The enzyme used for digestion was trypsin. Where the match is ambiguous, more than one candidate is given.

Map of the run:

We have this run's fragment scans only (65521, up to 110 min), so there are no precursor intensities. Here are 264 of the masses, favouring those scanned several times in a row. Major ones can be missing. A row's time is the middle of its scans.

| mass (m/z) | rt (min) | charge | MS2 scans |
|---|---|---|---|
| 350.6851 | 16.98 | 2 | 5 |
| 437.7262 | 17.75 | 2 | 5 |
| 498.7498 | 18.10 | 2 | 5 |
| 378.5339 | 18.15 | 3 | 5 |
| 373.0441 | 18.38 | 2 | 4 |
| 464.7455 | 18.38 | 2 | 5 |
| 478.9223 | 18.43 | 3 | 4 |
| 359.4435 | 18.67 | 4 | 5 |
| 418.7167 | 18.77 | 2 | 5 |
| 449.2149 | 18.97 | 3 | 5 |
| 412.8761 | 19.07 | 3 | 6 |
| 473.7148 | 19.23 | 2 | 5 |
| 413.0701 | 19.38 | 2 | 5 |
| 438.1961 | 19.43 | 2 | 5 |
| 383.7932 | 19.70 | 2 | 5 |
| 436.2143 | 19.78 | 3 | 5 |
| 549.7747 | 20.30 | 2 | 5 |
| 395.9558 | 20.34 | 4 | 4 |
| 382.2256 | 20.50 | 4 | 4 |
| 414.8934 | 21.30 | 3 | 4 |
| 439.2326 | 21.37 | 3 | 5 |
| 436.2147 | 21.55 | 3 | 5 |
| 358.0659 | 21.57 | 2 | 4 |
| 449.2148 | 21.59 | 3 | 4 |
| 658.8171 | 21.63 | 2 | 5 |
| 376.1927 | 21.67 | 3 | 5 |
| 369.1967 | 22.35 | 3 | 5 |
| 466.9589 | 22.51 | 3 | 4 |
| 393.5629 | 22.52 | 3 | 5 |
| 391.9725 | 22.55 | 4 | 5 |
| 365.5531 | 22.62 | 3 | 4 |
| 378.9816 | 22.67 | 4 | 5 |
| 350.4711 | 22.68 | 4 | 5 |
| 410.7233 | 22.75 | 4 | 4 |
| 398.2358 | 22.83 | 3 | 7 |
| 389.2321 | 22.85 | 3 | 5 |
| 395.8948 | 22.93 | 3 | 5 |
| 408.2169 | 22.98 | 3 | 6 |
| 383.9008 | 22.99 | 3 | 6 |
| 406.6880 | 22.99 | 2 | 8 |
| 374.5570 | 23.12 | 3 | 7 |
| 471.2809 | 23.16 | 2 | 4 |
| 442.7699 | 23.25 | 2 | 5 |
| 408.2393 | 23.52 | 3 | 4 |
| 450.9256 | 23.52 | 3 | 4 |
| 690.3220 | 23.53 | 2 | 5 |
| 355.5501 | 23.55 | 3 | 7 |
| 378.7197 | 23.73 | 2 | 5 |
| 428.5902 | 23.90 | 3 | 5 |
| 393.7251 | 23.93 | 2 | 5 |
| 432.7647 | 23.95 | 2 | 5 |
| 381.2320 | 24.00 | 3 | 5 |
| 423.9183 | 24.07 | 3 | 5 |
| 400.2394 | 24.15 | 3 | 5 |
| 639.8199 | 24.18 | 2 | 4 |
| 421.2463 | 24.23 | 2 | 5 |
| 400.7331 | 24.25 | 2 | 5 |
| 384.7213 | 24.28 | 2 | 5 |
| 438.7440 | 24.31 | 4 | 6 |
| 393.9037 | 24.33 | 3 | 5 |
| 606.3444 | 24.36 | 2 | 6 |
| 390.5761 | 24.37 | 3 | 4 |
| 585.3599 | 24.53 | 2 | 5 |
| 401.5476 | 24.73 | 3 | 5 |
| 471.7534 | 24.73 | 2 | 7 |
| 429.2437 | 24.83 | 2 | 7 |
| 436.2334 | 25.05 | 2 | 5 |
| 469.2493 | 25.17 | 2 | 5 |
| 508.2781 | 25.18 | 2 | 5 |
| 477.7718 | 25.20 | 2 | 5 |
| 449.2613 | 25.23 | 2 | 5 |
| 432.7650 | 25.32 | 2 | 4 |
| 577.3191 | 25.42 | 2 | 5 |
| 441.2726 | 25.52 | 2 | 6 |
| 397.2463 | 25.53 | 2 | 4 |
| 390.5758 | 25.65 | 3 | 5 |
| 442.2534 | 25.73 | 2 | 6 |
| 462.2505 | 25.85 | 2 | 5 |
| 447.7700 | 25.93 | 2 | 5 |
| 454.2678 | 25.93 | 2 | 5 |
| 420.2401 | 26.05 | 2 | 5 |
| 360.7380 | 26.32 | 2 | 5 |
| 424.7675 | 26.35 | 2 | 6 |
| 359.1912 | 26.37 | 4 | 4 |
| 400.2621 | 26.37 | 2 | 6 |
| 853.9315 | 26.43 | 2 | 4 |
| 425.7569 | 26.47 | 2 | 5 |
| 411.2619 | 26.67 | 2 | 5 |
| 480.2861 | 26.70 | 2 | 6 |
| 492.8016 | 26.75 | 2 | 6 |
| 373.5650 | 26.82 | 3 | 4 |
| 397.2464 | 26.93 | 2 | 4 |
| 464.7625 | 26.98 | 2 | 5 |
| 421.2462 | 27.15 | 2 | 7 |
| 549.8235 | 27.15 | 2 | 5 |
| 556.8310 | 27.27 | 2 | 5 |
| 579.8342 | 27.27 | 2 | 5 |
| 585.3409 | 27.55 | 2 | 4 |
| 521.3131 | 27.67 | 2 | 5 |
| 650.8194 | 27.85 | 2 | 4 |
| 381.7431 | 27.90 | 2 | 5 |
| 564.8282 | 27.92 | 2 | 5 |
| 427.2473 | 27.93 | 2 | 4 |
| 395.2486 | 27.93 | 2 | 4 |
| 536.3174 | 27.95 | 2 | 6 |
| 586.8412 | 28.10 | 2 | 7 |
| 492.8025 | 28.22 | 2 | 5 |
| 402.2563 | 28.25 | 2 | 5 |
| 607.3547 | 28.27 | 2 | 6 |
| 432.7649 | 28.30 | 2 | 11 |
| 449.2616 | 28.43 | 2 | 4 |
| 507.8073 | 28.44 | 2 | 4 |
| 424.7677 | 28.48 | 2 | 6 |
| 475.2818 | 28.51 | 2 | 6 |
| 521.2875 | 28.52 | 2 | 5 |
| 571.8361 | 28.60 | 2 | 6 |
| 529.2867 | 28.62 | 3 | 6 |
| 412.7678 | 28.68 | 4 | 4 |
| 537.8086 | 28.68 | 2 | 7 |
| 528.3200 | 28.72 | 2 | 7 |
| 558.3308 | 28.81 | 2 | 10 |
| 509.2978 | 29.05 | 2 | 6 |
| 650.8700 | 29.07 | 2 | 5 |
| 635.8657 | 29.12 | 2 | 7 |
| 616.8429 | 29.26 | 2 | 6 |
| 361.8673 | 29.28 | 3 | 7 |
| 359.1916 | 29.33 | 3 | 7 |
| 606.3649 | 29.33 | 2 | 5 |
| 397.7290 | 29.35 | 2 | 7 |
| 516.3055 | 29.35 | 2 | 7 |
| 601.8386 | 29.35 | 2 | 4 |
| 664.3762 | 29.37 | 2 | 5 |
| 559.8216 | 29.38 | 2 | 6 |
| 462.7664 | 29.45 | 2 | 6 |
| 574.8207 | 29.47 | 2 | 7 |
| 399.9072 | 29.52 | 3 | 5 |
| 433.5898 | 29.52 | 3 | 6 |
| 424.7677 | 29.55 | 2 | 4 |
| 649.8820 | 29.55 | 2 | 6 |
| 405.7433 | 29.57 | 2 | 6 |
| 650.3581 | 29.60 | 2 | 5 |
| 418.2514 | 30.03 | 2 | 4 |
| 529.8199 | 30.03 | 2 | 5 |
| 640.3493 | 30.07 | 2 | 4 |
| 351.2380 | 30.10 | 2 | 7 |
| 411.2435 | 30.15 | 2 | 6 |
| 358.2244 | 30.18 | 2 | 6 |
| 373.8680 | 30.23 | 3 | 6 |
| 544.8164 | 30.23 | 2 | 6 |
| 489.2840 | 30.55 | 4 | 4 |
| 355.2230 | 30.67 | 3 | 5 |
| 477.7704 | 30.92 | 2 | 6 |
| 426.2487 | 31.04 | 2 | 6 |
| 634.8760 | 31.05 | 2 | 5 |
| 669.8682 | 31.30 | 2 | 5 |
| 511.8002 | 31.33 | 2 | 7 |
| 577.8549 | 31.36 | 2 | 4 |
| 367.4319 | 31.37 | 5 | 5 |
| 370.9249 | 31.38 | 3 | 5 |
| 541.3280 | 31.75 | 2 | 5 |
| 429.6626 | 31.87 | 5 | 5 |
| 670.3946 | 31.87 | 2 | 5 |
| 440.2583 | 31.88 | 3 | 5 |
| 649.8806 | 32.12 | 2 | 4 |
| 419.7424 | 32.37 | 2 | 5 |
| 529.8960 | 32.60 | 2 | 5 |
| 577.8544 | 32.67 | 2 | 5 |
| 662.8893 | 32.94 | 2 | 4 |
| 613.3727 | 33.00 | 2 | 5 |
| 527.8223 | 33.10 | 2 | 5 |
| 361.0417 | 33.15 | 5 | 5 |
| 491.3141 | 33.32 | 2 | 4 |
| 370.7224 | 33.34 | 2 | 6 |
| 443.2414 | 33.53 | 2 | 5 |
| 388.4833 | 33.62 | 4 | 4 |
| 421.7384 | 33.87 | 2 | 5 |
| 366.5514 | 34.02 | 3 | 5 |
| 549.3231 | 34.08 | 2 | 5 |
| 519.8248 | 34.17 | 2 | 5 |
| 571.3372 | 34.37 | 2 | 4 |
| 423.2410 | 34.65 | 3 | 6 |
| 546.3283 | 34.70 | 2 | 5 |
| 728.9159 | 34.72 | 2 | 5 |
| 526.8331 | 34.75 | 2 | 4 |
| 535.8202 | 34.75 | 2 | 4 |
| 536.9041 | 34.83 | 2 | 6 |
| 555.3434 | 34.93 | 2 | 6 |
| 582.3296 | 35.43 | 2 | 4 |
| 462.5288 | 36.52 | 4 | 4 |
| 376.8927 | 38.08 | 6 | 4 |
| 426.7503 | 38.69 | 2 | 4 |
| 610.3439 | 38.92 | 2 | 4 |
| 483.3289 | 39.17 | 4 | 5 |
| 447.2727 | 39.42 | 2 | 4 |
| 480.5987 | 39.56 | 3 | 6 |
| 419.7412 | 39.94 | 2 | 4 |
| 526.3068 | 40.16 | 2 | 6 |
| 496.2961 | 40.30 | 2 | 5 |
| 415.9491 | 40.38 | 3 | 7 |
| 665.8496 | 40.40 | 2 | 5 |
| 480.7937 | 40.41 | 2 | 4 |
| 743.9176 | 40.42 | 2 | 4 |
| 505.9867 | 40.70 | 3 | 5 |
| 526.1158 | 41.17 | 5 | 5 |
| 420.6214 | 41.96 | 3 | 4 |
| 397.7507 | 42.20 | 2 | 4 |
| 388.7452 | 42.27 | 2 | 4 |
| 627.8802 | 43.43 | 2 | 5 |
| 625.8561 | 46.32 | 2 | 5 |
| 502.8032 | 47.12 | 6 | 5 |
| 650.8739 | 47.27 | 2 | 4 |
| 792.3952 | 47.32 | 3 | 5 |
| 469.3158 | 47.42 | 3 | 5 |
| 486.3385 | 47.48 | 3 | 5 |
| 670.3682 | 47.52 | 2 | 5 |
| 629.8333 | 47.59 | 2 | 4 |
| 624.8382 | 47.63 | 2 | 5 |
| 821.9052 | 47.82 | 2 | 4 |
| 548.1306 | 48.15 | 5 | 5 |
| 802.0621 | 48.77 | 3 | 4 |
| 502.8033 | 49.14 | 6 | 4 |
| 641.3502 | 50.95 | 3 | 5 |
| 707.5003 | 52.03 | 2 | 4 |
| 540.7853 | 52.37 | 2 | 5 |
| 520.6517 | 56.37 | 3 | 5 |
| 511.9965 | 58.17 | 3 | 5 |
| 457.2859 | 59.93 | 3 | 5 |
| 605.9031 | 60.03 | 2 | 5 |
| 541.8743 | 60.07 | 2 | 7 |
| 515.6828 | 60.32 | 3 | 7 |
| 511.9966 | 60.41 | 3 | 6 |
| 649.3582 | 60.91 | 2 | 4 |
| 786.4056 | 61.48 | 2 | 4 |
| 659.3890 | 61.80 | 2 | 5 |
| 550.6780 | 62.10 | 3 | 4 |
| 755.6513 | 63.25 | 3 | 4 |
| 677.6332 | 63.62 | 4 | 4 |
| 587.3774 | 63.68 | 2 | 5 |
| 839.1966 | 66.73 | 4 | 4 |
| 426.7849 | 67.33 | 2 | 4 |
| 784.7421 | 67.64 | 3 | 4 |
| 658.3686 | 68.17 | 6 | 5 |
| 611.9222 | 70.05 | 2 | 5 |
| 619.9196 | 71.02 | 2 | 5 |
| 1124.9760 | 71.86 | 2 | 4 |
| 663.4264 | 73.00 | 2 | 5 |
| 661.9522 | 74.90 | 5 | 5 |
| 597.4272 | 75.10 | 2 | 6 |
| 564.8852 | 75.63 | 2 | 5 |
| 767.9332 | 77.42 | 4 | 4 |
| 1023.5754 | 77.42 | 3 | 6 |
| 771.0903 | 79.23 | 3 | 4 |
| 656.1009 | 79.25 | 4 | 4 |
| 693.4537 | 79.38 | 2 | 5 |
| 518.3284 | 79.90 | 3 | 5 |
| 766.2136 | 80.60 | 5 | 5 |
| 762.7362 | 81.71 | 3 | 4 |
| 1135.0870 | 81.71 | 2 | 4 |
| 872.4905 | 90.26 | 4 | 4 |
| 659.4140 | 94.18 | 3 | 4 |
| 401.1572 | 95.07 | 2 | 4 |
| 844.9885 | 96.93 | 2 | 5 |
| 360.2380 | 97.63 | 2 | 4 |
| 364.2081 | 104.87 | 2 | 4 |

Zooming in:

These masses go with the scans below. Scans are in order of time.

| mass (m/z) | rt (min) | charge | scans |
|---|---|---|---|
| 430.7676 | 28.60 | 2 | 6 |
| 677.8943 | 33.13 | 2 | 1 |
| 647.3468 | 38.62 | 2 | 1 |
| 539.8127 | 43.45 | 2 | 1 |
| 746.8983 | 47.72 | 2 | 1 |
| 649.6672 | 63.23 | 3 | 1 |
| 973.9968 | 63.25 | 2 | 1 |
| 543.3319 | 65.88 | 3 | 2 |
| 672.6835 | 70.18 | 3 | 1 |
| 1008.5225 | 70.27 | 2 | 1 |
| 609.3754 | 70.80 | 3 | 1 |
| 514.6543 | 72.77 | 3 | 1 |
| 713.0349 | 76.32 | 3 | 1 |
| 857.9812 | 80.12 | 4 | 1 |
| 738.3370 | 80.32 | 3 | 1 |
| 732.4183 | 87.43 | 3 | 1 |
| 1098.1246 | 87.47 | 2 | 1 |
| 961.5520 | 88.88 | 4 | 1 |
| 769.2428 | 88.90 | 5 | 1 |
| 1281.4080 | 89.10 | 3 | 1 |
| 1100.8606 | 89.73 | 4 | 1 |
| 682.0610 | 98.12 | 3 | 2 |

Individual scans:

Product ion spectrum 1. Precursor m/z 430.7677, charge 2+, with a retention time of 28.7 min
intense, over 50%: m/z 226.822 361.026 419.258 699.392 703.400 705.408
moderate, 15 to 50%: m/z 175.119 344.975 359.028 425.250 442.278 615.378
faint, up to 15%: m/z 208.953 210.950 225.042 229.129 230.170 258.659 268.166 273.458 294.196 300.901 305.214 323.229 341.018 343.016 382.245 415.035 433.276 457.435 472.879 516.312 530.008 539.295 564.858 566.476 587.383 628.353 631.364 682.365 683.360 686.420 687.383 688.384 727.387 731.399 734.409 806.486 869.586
Fragment matches: none made
Sequence: unassigned

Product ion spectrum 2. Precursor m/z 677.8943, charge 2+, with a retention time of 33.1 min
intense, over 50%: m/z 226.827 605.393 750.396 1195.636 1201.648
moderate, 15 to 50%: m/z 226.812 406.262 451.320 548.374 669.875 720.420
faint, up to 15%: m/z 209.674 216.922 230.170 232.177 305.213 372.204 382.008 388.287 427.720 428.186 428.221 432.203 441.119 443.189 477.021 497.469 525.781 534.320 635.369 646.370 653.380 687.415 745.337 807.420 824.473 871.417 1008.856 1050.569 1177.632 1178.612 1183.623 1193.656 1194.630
Fragment matches: 305.21 (intact tag), 406.26 (b1), 451.32 (y1), 534.32 (b2), 548.37 (y2), 605.39 (y3), 635.37 (b3), 720.42 (y4), 750.40 (b4), 807.42 (b5)
Sequence: (+304.21)-TQTN(+0.98)GPK(+304.21)
ID confidence: very strong, 99%
Runners-up: none

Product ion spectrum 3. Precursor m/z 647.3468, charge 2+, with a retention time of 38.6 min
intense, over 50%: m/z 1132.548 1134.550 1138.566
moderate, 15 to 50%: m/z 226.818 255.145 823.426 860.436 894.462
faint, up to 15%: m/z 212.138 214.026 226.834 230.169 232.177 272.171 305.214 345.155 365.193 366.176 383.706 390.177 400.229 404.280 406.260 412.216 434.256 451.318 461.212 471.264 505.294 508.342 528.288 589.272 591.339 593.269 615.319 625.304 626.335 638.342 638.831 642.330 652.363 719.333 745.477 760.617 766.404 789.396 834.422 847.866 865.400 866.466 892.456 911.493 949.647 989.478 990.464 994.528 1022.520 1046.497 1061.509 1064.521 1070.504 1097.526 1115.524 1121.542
Fragment matches: 255.15 (y2-NH3), 272.17 (y2), 305.21 (intact tag), 390.18 (int(AFNG)), 400.23 (y3), 406.26 (a1), 434.26 (b1), 471.26 (y4), 505.29 (b2), 528.29 (y5), 625.30 (y6-NH3), 638.34 (parent-H2O 2+), 638.83 (parent-NH3 2+), 642.33 (y6), 652.36 (b3), 766.40 (b4), 789.40 (y7), 823.43 (b5), 860.44 (y8), 866.47 (a6), 894.46 (b6), 994.53 (a7), 1022.52 (b7)
Sequence: (+304.21)-EAFNGAQPR
ID confidence: very strong, 99%
Runners-up: none

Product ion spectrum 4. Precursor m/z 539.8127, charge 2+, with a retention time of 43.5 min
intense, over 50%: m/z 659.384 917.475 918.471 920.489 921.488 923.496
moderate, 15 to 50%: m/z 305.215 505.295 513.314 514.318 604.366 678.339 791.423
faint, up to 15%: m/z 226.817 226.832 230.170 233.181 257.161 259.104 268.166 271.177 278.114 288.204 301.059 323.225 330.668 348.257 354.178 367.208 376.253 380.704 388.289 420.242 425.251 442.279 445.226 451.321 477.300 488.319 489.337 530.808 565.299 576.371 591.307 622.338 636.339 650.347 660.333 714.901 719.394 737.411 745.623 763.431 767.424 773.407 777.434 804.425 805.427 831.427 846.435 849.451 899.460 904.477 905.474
Fragment matches: none made
Sequence: no confident match

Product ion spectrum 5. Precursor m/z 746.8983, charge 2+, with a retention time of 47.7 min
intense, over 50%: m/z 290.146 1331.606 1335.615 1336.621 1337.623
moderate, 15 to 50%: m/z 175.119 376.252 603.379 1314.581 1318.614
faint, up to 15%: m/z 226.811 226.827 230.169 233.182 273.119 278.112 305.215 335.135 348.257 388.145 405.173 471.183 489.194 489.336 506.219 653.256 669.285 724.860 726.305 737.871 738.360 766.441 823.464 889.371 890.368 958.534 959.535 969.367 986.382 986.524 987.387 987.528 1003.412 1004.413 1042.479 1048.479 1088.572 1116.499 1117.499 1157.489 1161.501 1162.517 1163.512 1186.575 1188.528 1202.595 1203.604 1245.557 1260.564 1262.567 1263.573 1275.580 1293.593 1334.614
Fragment matches: none made
Sequence: no peptide assigned
Several fragments fit a peptide of similar m/z: (+304.21)-AINYGYTDDR (2+), giving 175.12 (y1), 290.15 (y2), 405.17 (y3), 489.34 (b2), 506.22 (y4), 603.38 (b3), 669.29 (y5), 726.31 (y6), 766.44 (b4), 823.46 (b5), 889.37 (y7), 986.52 (b6), 1003.41 (y8), 1116.50 (y9), 1202.60 (b8)

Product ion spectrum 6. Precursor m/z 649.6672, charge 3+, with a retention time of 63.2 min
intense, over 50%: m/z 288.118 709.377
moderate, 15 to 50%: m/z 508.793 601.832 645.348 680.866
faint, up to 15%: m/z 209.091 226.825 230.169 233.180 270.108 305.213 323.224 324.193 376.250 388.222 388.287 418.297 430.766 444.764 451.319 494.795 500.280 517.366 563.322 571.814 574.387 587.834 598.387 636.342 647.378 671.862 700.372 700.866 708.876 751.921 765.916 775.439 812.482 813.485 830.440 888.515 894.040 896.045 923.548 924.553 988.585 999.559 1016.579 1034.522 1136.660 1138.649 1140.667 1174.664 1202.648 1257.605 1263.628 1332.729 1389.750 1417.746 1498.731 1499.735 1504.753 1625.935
Fragment matches: 270.11 (y3-H2O), 288.12 (y3), 305.21 (intact tag), 324.19 (b3 2+), 388.22 (b4 2+), 444.76 (b5 2+), 500.28 (b6-NH3 2+), 508.79 (b6 2+), 601.83 (b7 2+), 636.34 (b8-H2O 2+), 645.35 (b8 2+), 647.38 (b3), 671.86 (b9-H2O 2+), 680.87 (b9 2+), 700.37 (b10-H2O 2+), 700.87 (b10-NH3 2+), 709.38 (b10 2+), 765.92 (b11 2+), 775.44 (b4), 830.44 (b12 2+), 888.52 (b5), 988.59 (a6), 999.56 (b6-NH3), 1016.58 (b6), 1174.66 (a7), 1202.65 (b7), 1389.75 (a10), 1417.75 (b10)
Sequence: (+304.21)-RADQIQWSAGIEPGD
ID confidence: very strong, 99%
Runners-up: none

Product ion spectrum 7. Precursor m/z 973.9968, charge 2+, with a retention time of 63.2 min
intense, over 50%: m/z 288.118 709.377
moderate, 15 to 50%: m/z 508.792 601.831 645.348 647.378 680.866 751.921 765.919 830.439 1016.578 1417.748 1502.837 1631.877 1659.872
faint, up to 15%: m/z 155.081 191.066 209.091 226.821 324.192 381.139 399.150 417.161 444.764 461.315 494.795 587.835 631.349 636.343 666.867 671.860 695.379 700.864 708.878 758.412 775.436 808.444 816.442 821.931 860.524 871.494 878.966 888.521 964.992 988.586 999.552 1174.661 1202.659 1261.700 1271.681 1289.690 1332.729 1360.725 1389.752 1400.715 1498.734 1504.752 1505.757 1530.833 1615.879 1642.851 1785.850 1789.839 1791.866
The same neutral mass as scan 6, in a different charge state and at about the same time. The peaks in common include scan 6's b7 2+, b8 2+, b9 2+, b10, b10 2+, b11 2+, b12 2+ and y3.
Fragment matches: 155.08 (int(PG)), 191.07 (y2), 288.12 (y3), 399.15 (y4-H2O), 417.16 (y4), 461.32 (b1), 601.83 (b7 2+), 636.34 (b8-H2O 2+), 645.35 (b8 2+), 647.38 (b3), 671.86 (b9-H2O 2+), 680.87 (b9 2+), 700.86 (b10-NH3 2+), 709.38 (b10 2+), 758.41 (b4-NH3), 765.92 (b11 2+), 775.44 (b4), 821.93 (b12-NH3 2+), 830.44 (b12 2+), 860.52 (a5), 871.49 (b5-NH3), 878.97 (b13 2+), 888.52 (b5), 964.99 (parent-H2O 2+), 988.59 (a6), 999.55 (b6-NH3), 1016.58 (b6), 1174.66 (a7), 1202.66 (b7), 1261.70 (a8), 1271.68 (b8-H2O), 1289.69 (b8), 1332.73 (a9), 1360.73 (b9), 1389.75 (a10), 1400.72 (b10-NH3), 1417.75 (b10), 1502.84 (a11), 1530.83 (b11), 1631.88 (a12), 1642.85 (b12-NH3), 1659.87 (b12)
Sequence: (+304.21)-RADQIQWSAGIEPGD
ID confidence: very strong, 99%
Runners-up: none

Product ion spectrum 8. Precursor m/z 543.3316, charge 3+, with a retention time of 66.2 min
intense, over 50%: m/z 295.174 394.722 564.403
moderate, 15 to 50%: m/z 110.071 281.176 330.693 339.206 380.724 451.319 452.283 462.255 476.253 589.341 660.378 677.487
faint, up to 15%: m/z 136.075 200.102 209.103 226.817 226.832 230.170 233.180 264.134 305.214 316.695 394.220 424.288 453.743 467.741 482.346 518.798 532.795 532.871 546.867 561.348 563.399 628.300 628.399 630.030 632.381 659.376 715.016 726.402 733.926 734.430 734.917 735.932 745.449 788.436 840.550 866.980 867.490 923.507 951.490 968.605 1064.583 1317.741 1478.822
Fragment matches: 110.07 (immonium H), 136.08 (immonium Y), 200.10 (int(AQ)), 209.10 (int(HA)), 295.17 (b2 2+), 305.21 (intact tag), 330.69 (b3 2+), 394.72 (b4 2+), 424.29 (a1), 451.32 (y1), 452.28 (b1), 467.74 (b5-NH3 2+), 476.25 (b5 2+), 532.80 (b6 2+), 561.35 (a2), 564.40 (y2), 589.34 (b2), 632.38 (a3), 660.38 (b3), 677.49 (y3), 788.44 (b4), 840.55 (y4), 923.51 (a5), 951.49 (b5), 968.61 (y5), 1064.58 (b6)
Sequence: (+304.21)-FHAQYLLK(+304.21)
ID confidence: very strong, 99%
Runners-up: none

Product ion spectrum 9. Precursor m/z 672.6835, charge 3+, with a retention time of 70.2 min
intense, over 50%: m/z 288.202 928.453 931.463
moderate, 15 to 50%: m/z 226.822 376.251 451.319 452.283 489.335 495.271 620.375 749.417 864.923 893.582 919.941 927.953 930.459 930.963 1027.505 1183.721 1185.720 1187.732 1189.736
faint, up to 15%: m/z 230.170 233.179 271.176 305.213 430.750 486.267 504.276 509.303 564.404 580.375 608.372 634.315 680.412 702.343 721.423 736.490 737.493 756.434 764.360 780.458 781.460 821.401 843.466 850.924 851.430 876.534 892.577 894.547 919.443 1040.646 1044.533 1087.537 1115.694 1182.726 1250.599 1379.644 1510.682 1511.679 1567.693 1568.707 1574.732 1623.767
Fragment matches: 271.18 (y2-NH3), 288.20 (y2), 305.21 (intact tag), 376.25 (b1), 430.75 (y7 2+), 486.27 (y4-H2O), 489.34 (b2), 495.27 (y8 2+), 504.28 (y4), 620.38 (b3), 634.32 (y10 2+), 721.42 (a4), 749.42 (b4), 756.43 (y6-NH3), 764.36 (y12 2+), 843.47 (y7-NH3), 864.92 (b12 2+), 1027.51 (b6), 1087.54 (y9-NH3), 1250.60 (y10-NH3), 1379.64 (y11-NH3), 1510.68 (y12-NH3), 1511.68 (y12-NH3 13C), 1623.77 (y13-NH3)
Sequence: (+304.21)-ALMEYDESLRSELR
ID confidence: very strong, 99%
Runners-up: none

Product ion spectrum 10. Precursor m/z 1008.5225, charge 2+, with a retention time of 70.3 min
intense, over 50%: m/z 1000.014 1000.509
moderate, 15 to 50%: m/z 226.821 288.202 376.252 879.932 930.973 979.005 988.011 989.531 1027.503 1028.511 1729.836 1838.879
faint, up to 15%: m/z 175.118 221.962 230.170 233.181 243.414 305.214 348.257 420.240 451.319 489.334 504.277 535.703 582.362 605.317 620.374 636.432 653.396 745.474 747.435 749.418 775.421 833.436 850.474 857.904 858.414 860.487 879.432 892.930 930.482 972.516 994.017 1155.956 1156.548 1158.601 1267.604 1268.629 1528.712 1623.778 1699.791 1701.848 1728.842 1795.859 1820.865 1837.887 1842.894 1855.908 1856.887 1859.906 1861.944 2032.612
Same neutral mass as scan 9, at another charge and at about the same time. The peaks in common include that scan's b1, b2, b3, b4, b6, y2 and y4.
Fragment matches: 175.12 (y1), 288.20 (y2), 305.21 (intact tag), 348.26 (a1), 376.25 (b1), 489.33 (b2), 504.28 (y4), 620.37 (b3), 749.42 (b4), 860.49 (y7), 972.52 (y8-NH3), 989.53 (y8), 1000.01 (parent-NH3 2+), 1000.51 (parent-NH3 2+ 13C), 1027.50 (b6), 1028.51 (b6 13C), 1156.55 (b7), 1623.78 (y13-NH3), 1728.84 (b12)
Sequence: (+304.21)-ALMEYDESLRSELR
ID confidence: very strong, 99%
Runners-up: none

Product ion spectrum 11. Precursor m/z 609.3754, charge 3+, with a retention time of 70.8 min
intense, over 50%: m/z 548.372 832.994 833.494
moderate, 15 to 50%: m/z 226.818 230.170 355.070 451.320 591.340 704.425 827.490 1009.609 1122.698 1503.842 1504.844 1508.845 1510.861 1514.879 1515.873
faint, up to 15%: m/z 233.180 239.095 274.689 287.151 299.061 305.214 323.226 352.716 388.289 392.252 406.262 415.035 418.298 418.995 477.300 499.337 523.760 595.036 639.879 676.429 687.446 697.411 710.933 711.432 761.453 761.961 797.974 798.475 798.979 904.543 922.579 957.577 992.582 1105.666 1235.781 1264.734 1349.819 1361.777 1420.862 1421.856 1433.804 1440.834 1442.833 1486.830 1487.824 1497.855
Fragment matches: 274.69 (y2 2+), 305.21 (intact tag), 406.26 (b1), 451.32 (y1), 477.30 (b2), 548.37 (y2), 591.34 (b3), 639.88 (b9 2+), 676.43 (a4), 687.45 (y3-NH3), 704.43 (b4), 710.93 (y10 2+), 904.54 (b6), 922.58 (y5), 957.58 (b7-H2O), 992.58 (y6-NH3), 1009.61 (y6), 1105.67 (y7-NH3), 1122.70 (y7), 1235.78 (y8), 1349.82 (y9), 1420.86 (y10), 1421.86 (y10 13C)
Sequence: (+304.21)-TANIISAFRPK(+304.21)
ID confidence: very strong, 99%
Runners-up: none

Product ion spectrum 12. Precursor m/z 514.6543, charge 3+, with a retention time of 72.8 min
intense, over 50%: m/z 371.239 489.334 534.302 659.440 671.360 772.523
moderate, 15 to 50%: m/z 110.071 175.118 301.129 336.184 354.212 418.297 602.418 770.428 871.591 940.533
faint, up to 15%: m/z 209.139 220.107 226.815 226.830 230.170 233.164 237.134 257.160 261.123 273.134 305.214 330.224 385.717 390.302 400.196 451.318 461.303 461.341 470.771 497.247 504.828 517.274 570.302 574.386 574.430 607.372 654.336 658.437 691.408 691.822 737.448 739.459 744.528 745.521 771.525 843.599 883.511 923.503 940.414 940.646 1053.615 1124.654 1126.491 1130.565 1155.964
Fragment matches: 110.07 (immonium H), 175.12 (y1), 209.14 (int(VH-CO)), 237.13 (int(VH)), 257.16 (y2-NH3), 261.12 (int(YP)), 273.13 (int(HY-CO)), 301.13 (int(HY)), 305.21 (intact tag), 336.18 (y5 2+), 354.21 (y3-NH3), 371.24 (y3), 385.72 (y6 2+), 390.30 (a1), 400.20 (int(VHY)), 418.30 (b1), 461.34 (a2), 470.77 (y8 2+), 489.33 (b2), 497.25 (int(VHYP)), 504.83 (b7 2+), 517.27 (y4-NH3), 534.30 (y4), 602.42 (b3), 654.34 (y5-NH3), 659.44 (b4), 671.36 (y5), 744.53 (a5), 770.43 (y6), 772.52 (b5), 843.60 (a6), 871.59 (b6), 883.51 (y7), 923.50 (y8-NH3), 940.53 (y8), 1053.62 (y9), 1124.65 (y10)
Sequence: (+304.21)-LAIGLVHYPVR
ID confidence: very strong, 99%
Runners-up: none

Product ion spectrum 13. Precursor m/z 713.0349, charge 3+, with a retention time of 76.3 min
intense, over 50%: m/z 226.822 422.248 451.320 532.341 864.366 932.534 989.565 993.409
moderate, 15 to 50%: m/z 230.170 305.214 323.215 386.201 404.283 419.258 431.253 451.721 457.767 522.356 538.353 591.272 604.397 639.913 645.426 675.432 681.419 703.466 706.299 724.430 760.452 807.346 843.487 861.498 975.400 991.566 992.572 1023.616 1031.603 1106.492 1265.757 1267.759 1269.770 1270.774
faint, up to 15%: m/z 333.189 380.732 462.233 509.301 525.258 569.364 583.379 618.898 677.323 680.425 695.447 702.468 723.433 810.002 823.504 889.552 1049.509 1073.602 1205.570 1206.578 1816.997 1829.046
Fragment matches: 305.21 (intact tag), 333.19 (y3), 419.26 (b1), 462.23 (y4), 532.34 (b2), 591.27 (y5), 645.43 (b3), 706.30 (y6), 760.45 (b4), 807.35 (y7), 843.49 (b5-H2O), 861.50 (b5), 864.37 (y8), 932.53 (b6), 975.40 (y9-H2O), 993.41 (y9), 1031.60 (b7), 1106.49 (y10), 1205.57 (y11), 1206.58 (y11 13C)
Sequence: (+304.21)-NLLDTAVLEGTDEESAR
ID confidence: very strong, 99%
Runners-up: none

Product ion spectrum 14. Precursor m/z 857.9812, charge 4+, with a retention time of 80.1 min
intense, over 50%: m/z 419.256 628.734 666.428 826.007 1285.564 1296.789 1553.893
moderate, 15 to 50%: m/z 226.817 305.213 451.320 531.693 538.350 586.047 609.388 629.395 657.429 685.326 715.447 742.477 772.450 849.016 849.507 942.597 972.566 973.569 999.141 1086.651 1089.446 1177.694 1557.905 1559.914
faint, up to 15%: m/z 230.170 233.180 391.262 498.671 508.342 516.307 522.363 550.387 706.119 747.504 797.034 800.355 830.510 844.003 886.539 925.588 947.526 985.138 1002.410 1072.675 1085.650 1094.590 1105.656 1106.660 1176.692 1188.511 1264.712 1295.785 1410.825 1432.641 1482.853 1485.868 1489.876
Fragment matches: 305.21 (intact tag), 498.67 (b5 3+), 531.69 (b6 3+), 586.05 (b7 3+), 628.73 (b9 3+), 666.43 (b10 3+), 685.33 (y5), 715.45 (b11 3+), 747.50 (b5 2+), 797.03 (b6 2+), 800.36 (y6), 942.60 (b9 2+), 999.14 (b10 2+), 1002.41 (y8), 1072.68 (b11 2+), 1089.45 (y9), 1188.51 (y10), 1285.56 (y11), 1432.64 (y12)
Sequence: (+304.21)-K(+304.21)VK(+304.21)PQVYAGLFPVSSDDYEAFR
ID confidence: very strong, 99%
Runners-up: none

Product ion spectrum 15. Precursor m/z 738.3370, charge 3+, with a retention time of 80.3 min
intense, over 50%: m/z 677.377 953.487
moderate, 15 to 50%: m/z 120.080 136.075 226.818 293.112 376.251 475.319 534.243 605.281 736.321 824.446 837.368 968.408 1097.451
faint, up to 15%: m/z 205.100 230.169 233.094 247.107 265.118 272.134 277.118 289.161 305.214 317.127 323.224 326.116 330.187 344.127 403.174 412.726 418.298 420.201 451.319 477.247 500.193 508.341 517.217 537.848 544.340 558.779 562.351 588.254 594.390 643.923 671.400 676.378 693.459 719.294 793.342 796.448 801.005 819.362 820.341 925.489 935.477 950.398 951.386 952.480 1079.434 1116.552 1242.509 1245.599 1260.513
Fragment matches: 120.08 (immonium F), 136.08 (immonium Y), 205.10 (int(MT-CO)), 233.09 (int(MT)), 265.12 (int(EY-CO)), 272.13 (y2-NH3), 277.12 (int(FE)), 289.16 (y2), 293.11 (int(EY)), 305.21 (intact tag), 317.13 (int(MAN)), 376.25 (b1), 403.17 (y3-NH3), 420.20 (y3), 475.32 (b2), 517.22 (y4-NH3), 534.24 (y4), 544.34 (b3-H2O), 562.35 (b3), 588.25 (y5-NH3), 605.28 (y5), 677.38 (b4), 719.29 (y6-NH3), 736.32 (y6), 796.45 (a5), 819.36 (y7-H2O), 820.34 (y7-NH3), 824.45 (b5), 837.37 (y7), 925.49 (a6), 935.48 (b6-H2O), 950.40 (y8-H2O), 951.39 (y8-NH3), 953.49 (b6), 968.41 (y8), 1079.43 (y9-H2O), 1097.45 (y9), 1116.55 (b7), 1242.51 (y10-H2O), 1245.60 (b8), 1260.51 (y10)
Sequence: (+304.21)-AVSDFEYEMTMANMNR
ID confidence: very strong, 99%
Runners-up: none

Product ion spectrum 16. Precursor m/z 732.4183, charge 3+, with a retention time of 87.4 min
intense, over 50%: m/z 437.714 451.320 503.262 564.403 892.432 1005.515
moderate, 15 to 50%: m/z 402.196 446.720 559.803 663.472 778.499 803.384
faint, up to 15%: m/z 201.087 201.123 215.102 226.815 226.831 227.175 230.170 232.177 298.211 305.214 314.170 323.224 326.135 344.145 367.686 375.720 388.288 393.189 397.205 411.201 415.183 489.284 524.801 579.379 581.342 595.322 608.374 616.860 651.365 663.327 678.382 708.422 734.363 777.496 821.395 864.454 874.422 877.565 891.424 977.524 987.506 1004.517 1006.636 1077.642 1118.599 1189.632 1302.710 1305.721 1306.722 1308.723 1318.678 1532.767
Fragment matches: 201.09 (int(AE)), 215.10 (int(VD)), 227.18 (int(IL)), 298.21 (int(AIL)), 305.21 (intact tag), 314.17 (int(LAE)), 326.14 (int(EVD-H2O)), 344.15 (int(EVD)), 415.18 (int(AEVD)), 451.32 (y1), 564.40 (y2), 663.33 (b4), 663.47 (y3), 734.36 (b5), 778.50 (y4), 803.38 (b6-H2O), 821.40 (b6), 874.42 (b7-H2O), 877.57 (y5), 892.43 (b7), 977.52 (a8), 987.51 (b8-H2O), 1005.52 (b8), 1077.64 (y7), 1118.60 (b9), 1189.63 (b10), 1318.68 (b11), 1532.77 (b13)
Sequence: (+304.21)-EGGDASAILAEVDVLK(+304.21)
ID confidence: very strong, 99%
Runners-up: none

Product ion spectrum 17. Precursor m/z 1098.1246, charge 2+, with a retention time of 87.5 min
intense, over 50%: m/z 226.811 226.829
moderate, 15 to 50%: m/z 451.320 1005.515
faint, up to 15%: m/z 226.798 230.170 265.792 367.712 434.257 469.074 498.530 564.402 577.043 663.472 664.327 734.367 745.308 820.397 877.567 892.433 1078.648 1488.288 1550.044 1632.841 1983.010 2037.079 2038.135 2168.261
The same neutral mass as scan 16, at another charge and at about the same time. Recurring here: scan 16's b5, b7, b8, y1, y2, y3 and y5.
Fragment matches: 434.26 (b1), 451.32 (y1), 564.40 (y2), 663.47 (y3), 734.37 (b5), 877.57 (y5), 892.43 (b7), 1005.52 (b8)
Sequence: (+304.21)-EGGDASAILAEVDVLK(+304.21)
ID confidence: very strong, 99%
Runners-up: none

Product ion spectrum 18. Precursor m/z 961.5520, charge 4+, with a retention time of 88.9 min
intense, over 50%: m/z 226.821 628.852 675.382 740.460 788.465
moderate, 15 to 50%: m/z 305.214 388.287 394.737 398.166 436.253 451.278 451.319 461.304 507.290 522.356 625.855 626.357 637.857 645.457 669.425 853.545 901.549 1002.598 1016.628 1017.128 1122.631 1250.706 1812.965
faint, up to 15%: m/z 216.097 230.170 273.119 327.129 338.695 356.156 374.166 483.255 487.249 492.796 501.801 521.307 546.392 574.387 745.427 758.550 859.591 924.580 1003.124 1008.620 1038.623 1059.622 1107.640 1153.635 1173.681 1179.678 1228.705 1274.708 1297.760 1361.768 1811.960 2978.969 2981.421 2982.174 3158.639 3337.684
Fragment matches: 216.10 (int(NT)), 273.12 (int(TGN)), 305.21 (intact tag), 327.13 (int(PN(+0.98)N)), 374.17 (int(TGNT)), 398.17 (int(PN(+0.98)NA)), 436.25 (b1), 451.32 (y1), 507.29 (b2), 522.36 (y2), 546.39 (int(IK(+304.21))), 625.86 (y9 2+), 626.36 (y9 2+ 13C), 645.46 (int(VIK(+304.21))), 669.43 (y3), 675.38 (b4), 740.46 (y4), 758.55 (int(IVIK(+304.21))), 788.47 (b5), 853.55 (y5), 901.55 (b6), 924.58 (y6), 1002.60 (b7), 1016.63 (b14 2+), 1038.62 (y7), 1059.62 (b8), 1122.63 (y15 2+), 1228.71 (y17 2+), 1250.71 (y9), 1274.71 (b10), 1811.96 (y14), 1812.97 (y14 13C)
Sequence: (+304.21)-MAPALLTGNTIVIK(+304.21)PSEFTPN(+0.98)NAIAFAK(+304.21)
ID confidence: strong, 95%
Runners-up: none

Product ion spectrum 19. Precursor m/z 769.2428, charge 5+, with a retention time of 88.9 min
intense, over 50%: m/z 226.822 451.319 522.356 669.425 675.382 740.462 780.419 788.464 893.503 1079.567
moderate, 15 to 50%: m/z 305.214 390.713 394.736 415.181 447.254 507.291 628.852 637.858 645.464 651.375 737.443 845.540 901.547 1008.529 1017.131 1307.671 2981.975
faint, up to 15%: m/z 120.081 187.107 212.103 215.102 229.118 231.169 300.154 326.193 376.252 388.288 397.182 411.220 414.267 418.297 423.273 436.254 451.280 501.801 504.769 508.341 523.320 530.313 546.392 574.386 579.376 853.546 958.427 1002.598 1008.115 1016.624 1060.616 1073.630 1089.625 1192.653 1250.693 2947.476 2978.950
Relative to scan 18, the neutral mass is about 1.00 Da lighter. Shared peaks include that scan's b6, b7, b14 2+, y1, y2, y3, y4 and y5.
Fragment matches: 120.08 (immonium F), 305.21 (intact tag), 397.18 (int(PNNA)), 436.25 (b1), 451.32 (y1), 507.29 (b2), 522.36 (y2), 645.46 (int(VIK(+304.21))), 669.43 (y3), 675.38 (b4), 740.46 (y4), 788.46 (b5), 853.55 (y5), 901.55 (b6), 1002.60 (b7), 1008.12 (b14-NH3 2+), 1016.62 (b14 2+), 1017.13 (b14 2+ 13C)
Sequence: (+304.21)-MAPALLTGNTIVIK(+304.21)PSEFTPNNAIAFAK(+304.21)
ID confidence: strong, 90%
Runners-up: none

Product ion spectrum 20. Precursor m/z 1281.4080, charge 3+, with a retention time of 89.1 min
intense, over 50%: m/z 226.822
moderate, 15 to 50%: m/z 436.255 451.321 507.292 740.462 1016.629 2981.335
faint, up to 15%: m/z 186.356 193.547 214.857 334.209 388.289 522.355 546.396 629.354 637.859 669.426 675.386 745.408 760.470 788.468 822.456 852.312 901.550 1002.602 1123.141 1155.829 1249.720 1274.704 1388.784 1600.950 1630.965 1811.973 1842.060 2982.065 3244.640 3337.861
The same neutral mass as scan 19, at another charge and at about the same time. Recurring here: that scan's b5, b6, b7, b14 2+, y1, y2, y3 and y4.
Fragment matches: 436.26 (b1), 451.32 (y1), 507.29 (b2), 522.36 (y2), 546.40 (int(IK(+304.21))), 669.43 (y3), 675.39 (b4), 740.46 (y4), 760.47 (a5), 788.47 (b5), 901.55 (b6), 1002.60 (b7), 1016.63 (b14 2+), 1249.72 (y9), 1274.70 (b10)
Sequence: (+304.21)-MAPALLTGNTIVIK(+304.21)PSEFTPNNAIAFAK(+304.21)
ID confidence: strong, 90%
Runners-up: none

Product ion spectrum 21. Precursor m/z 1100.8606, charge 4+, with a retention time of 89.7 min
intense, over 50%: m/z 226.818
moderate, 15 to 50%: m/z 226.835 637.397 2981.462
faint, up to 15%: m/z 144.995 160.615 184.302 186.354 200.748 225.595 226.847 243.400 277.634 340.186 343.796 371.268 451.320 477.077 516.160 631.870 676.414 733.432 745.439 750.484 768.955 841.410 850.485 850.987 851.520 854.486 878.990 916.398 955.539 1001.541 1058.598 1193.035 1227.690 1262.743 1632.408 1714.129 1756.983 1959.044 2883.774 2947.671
Fragment matches: 340.19 (int(LPE)), 451.32 (y1), 631.87 (y8 2+), 637.40 (y2), 676.41 (b7 2+), 733.43 (b8 2+), 750.48 (y3), 768.96 (b9 2+), 850.49 (b10 2+), 850.99 (b10 2+ 13C), 851.52 (y4), 878.99 (b11 2+), 1262.74 (y8), 1756.98 (b11)
Sequence: (+304.21)-K(+304.21)ASQNTLNAYGPM(+15.99)LPELLGGSADLAPSNLTIWK(+304.21) as its M+1 isotope
ID confidence: moderate, 80%
Runners-up: none

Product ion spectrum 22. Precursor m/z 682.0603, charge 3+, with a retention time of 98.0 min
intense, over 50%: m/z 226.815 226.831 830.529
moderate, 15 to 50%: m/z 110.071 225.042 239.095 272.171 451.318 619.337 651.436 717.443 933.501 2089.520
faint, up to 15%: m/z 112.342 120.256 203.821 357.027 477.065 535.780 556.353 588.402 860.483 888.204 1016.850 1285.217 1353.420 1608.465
Fragment matches: none made
Sequence: no peptide assigned

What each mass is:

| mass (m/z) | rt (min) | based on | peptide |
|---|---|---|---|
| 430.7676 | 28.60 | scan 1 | unlabelled |
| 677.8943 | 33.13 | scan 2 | (+304.21)-TQTN(+0.98)GPK(+304.21) |
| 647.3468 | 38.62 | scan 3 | (+304.21)-EAFNGAQPR |
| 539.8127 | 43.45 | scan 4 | unlabelled |
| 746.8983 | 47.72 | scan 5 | unlabelled |
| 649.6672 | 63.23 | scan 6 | (+304.21)-RADQIQWSAGIEPGD |
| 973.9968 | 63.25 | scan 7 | (+304.21)-RADQIQWSAGIEPGD |
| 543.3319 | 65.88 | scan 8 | (+304.21)-FHAQYLLK(+304.21) |
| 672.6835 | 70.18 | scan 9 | (+304.21)-ALMEYDESLRSELR |
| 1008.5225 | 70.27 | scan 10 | (+304.21)-ALMEYDESLRSELR |
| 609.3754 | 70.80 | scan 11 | (+304.21)-TANIISAFRPK(+304.21) |
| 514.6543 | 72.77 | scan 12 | (+304.21)-LAIGLVHYPVR |
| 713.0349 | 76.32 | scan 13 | (+304.21)-NLLDTAVLEGTDEESAR |
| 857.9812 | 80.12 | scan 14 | (+304.21)-K(+304.21)VK(+304.21)PQVYAGLFPVSSDDYEAFR |
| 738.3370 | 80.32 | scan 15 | (+304.21)-AVSDFEYEMTMANMNR |
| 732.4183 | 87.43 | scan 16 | (+304.21)-EGGDASAILAEVDVLK(+304.21) |
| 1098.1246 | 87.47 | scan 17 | (+304.21)-EGGDASAILAEVDVLK(+304.21) |
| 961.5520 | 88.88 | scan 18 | (+304.21)-MAPALLTGNTIVIK(+304.21)PSEFTPN(+0.98)NAIAFAK(+304.21) |
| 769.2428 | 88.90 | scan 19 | (+304.21)-MAPALLTGNTIVIK(+304.21)PSEFTPNNAIAFAK(+304.21) |
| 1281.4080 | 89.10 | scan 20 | (+304.21)-MAPALLTGNTIVIK(+304.21)PSEFTPNNAIAFAK(+304.21) |
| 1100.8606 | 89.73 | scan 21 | (+304.21)-K(+304.21)ASQNTLNAYGPM(+15.99)LPELLGGSADLAPSNLTIWK(+304.21) as its M+1 isotope (uncertain) |
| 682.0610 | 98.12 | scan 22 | unlabelled |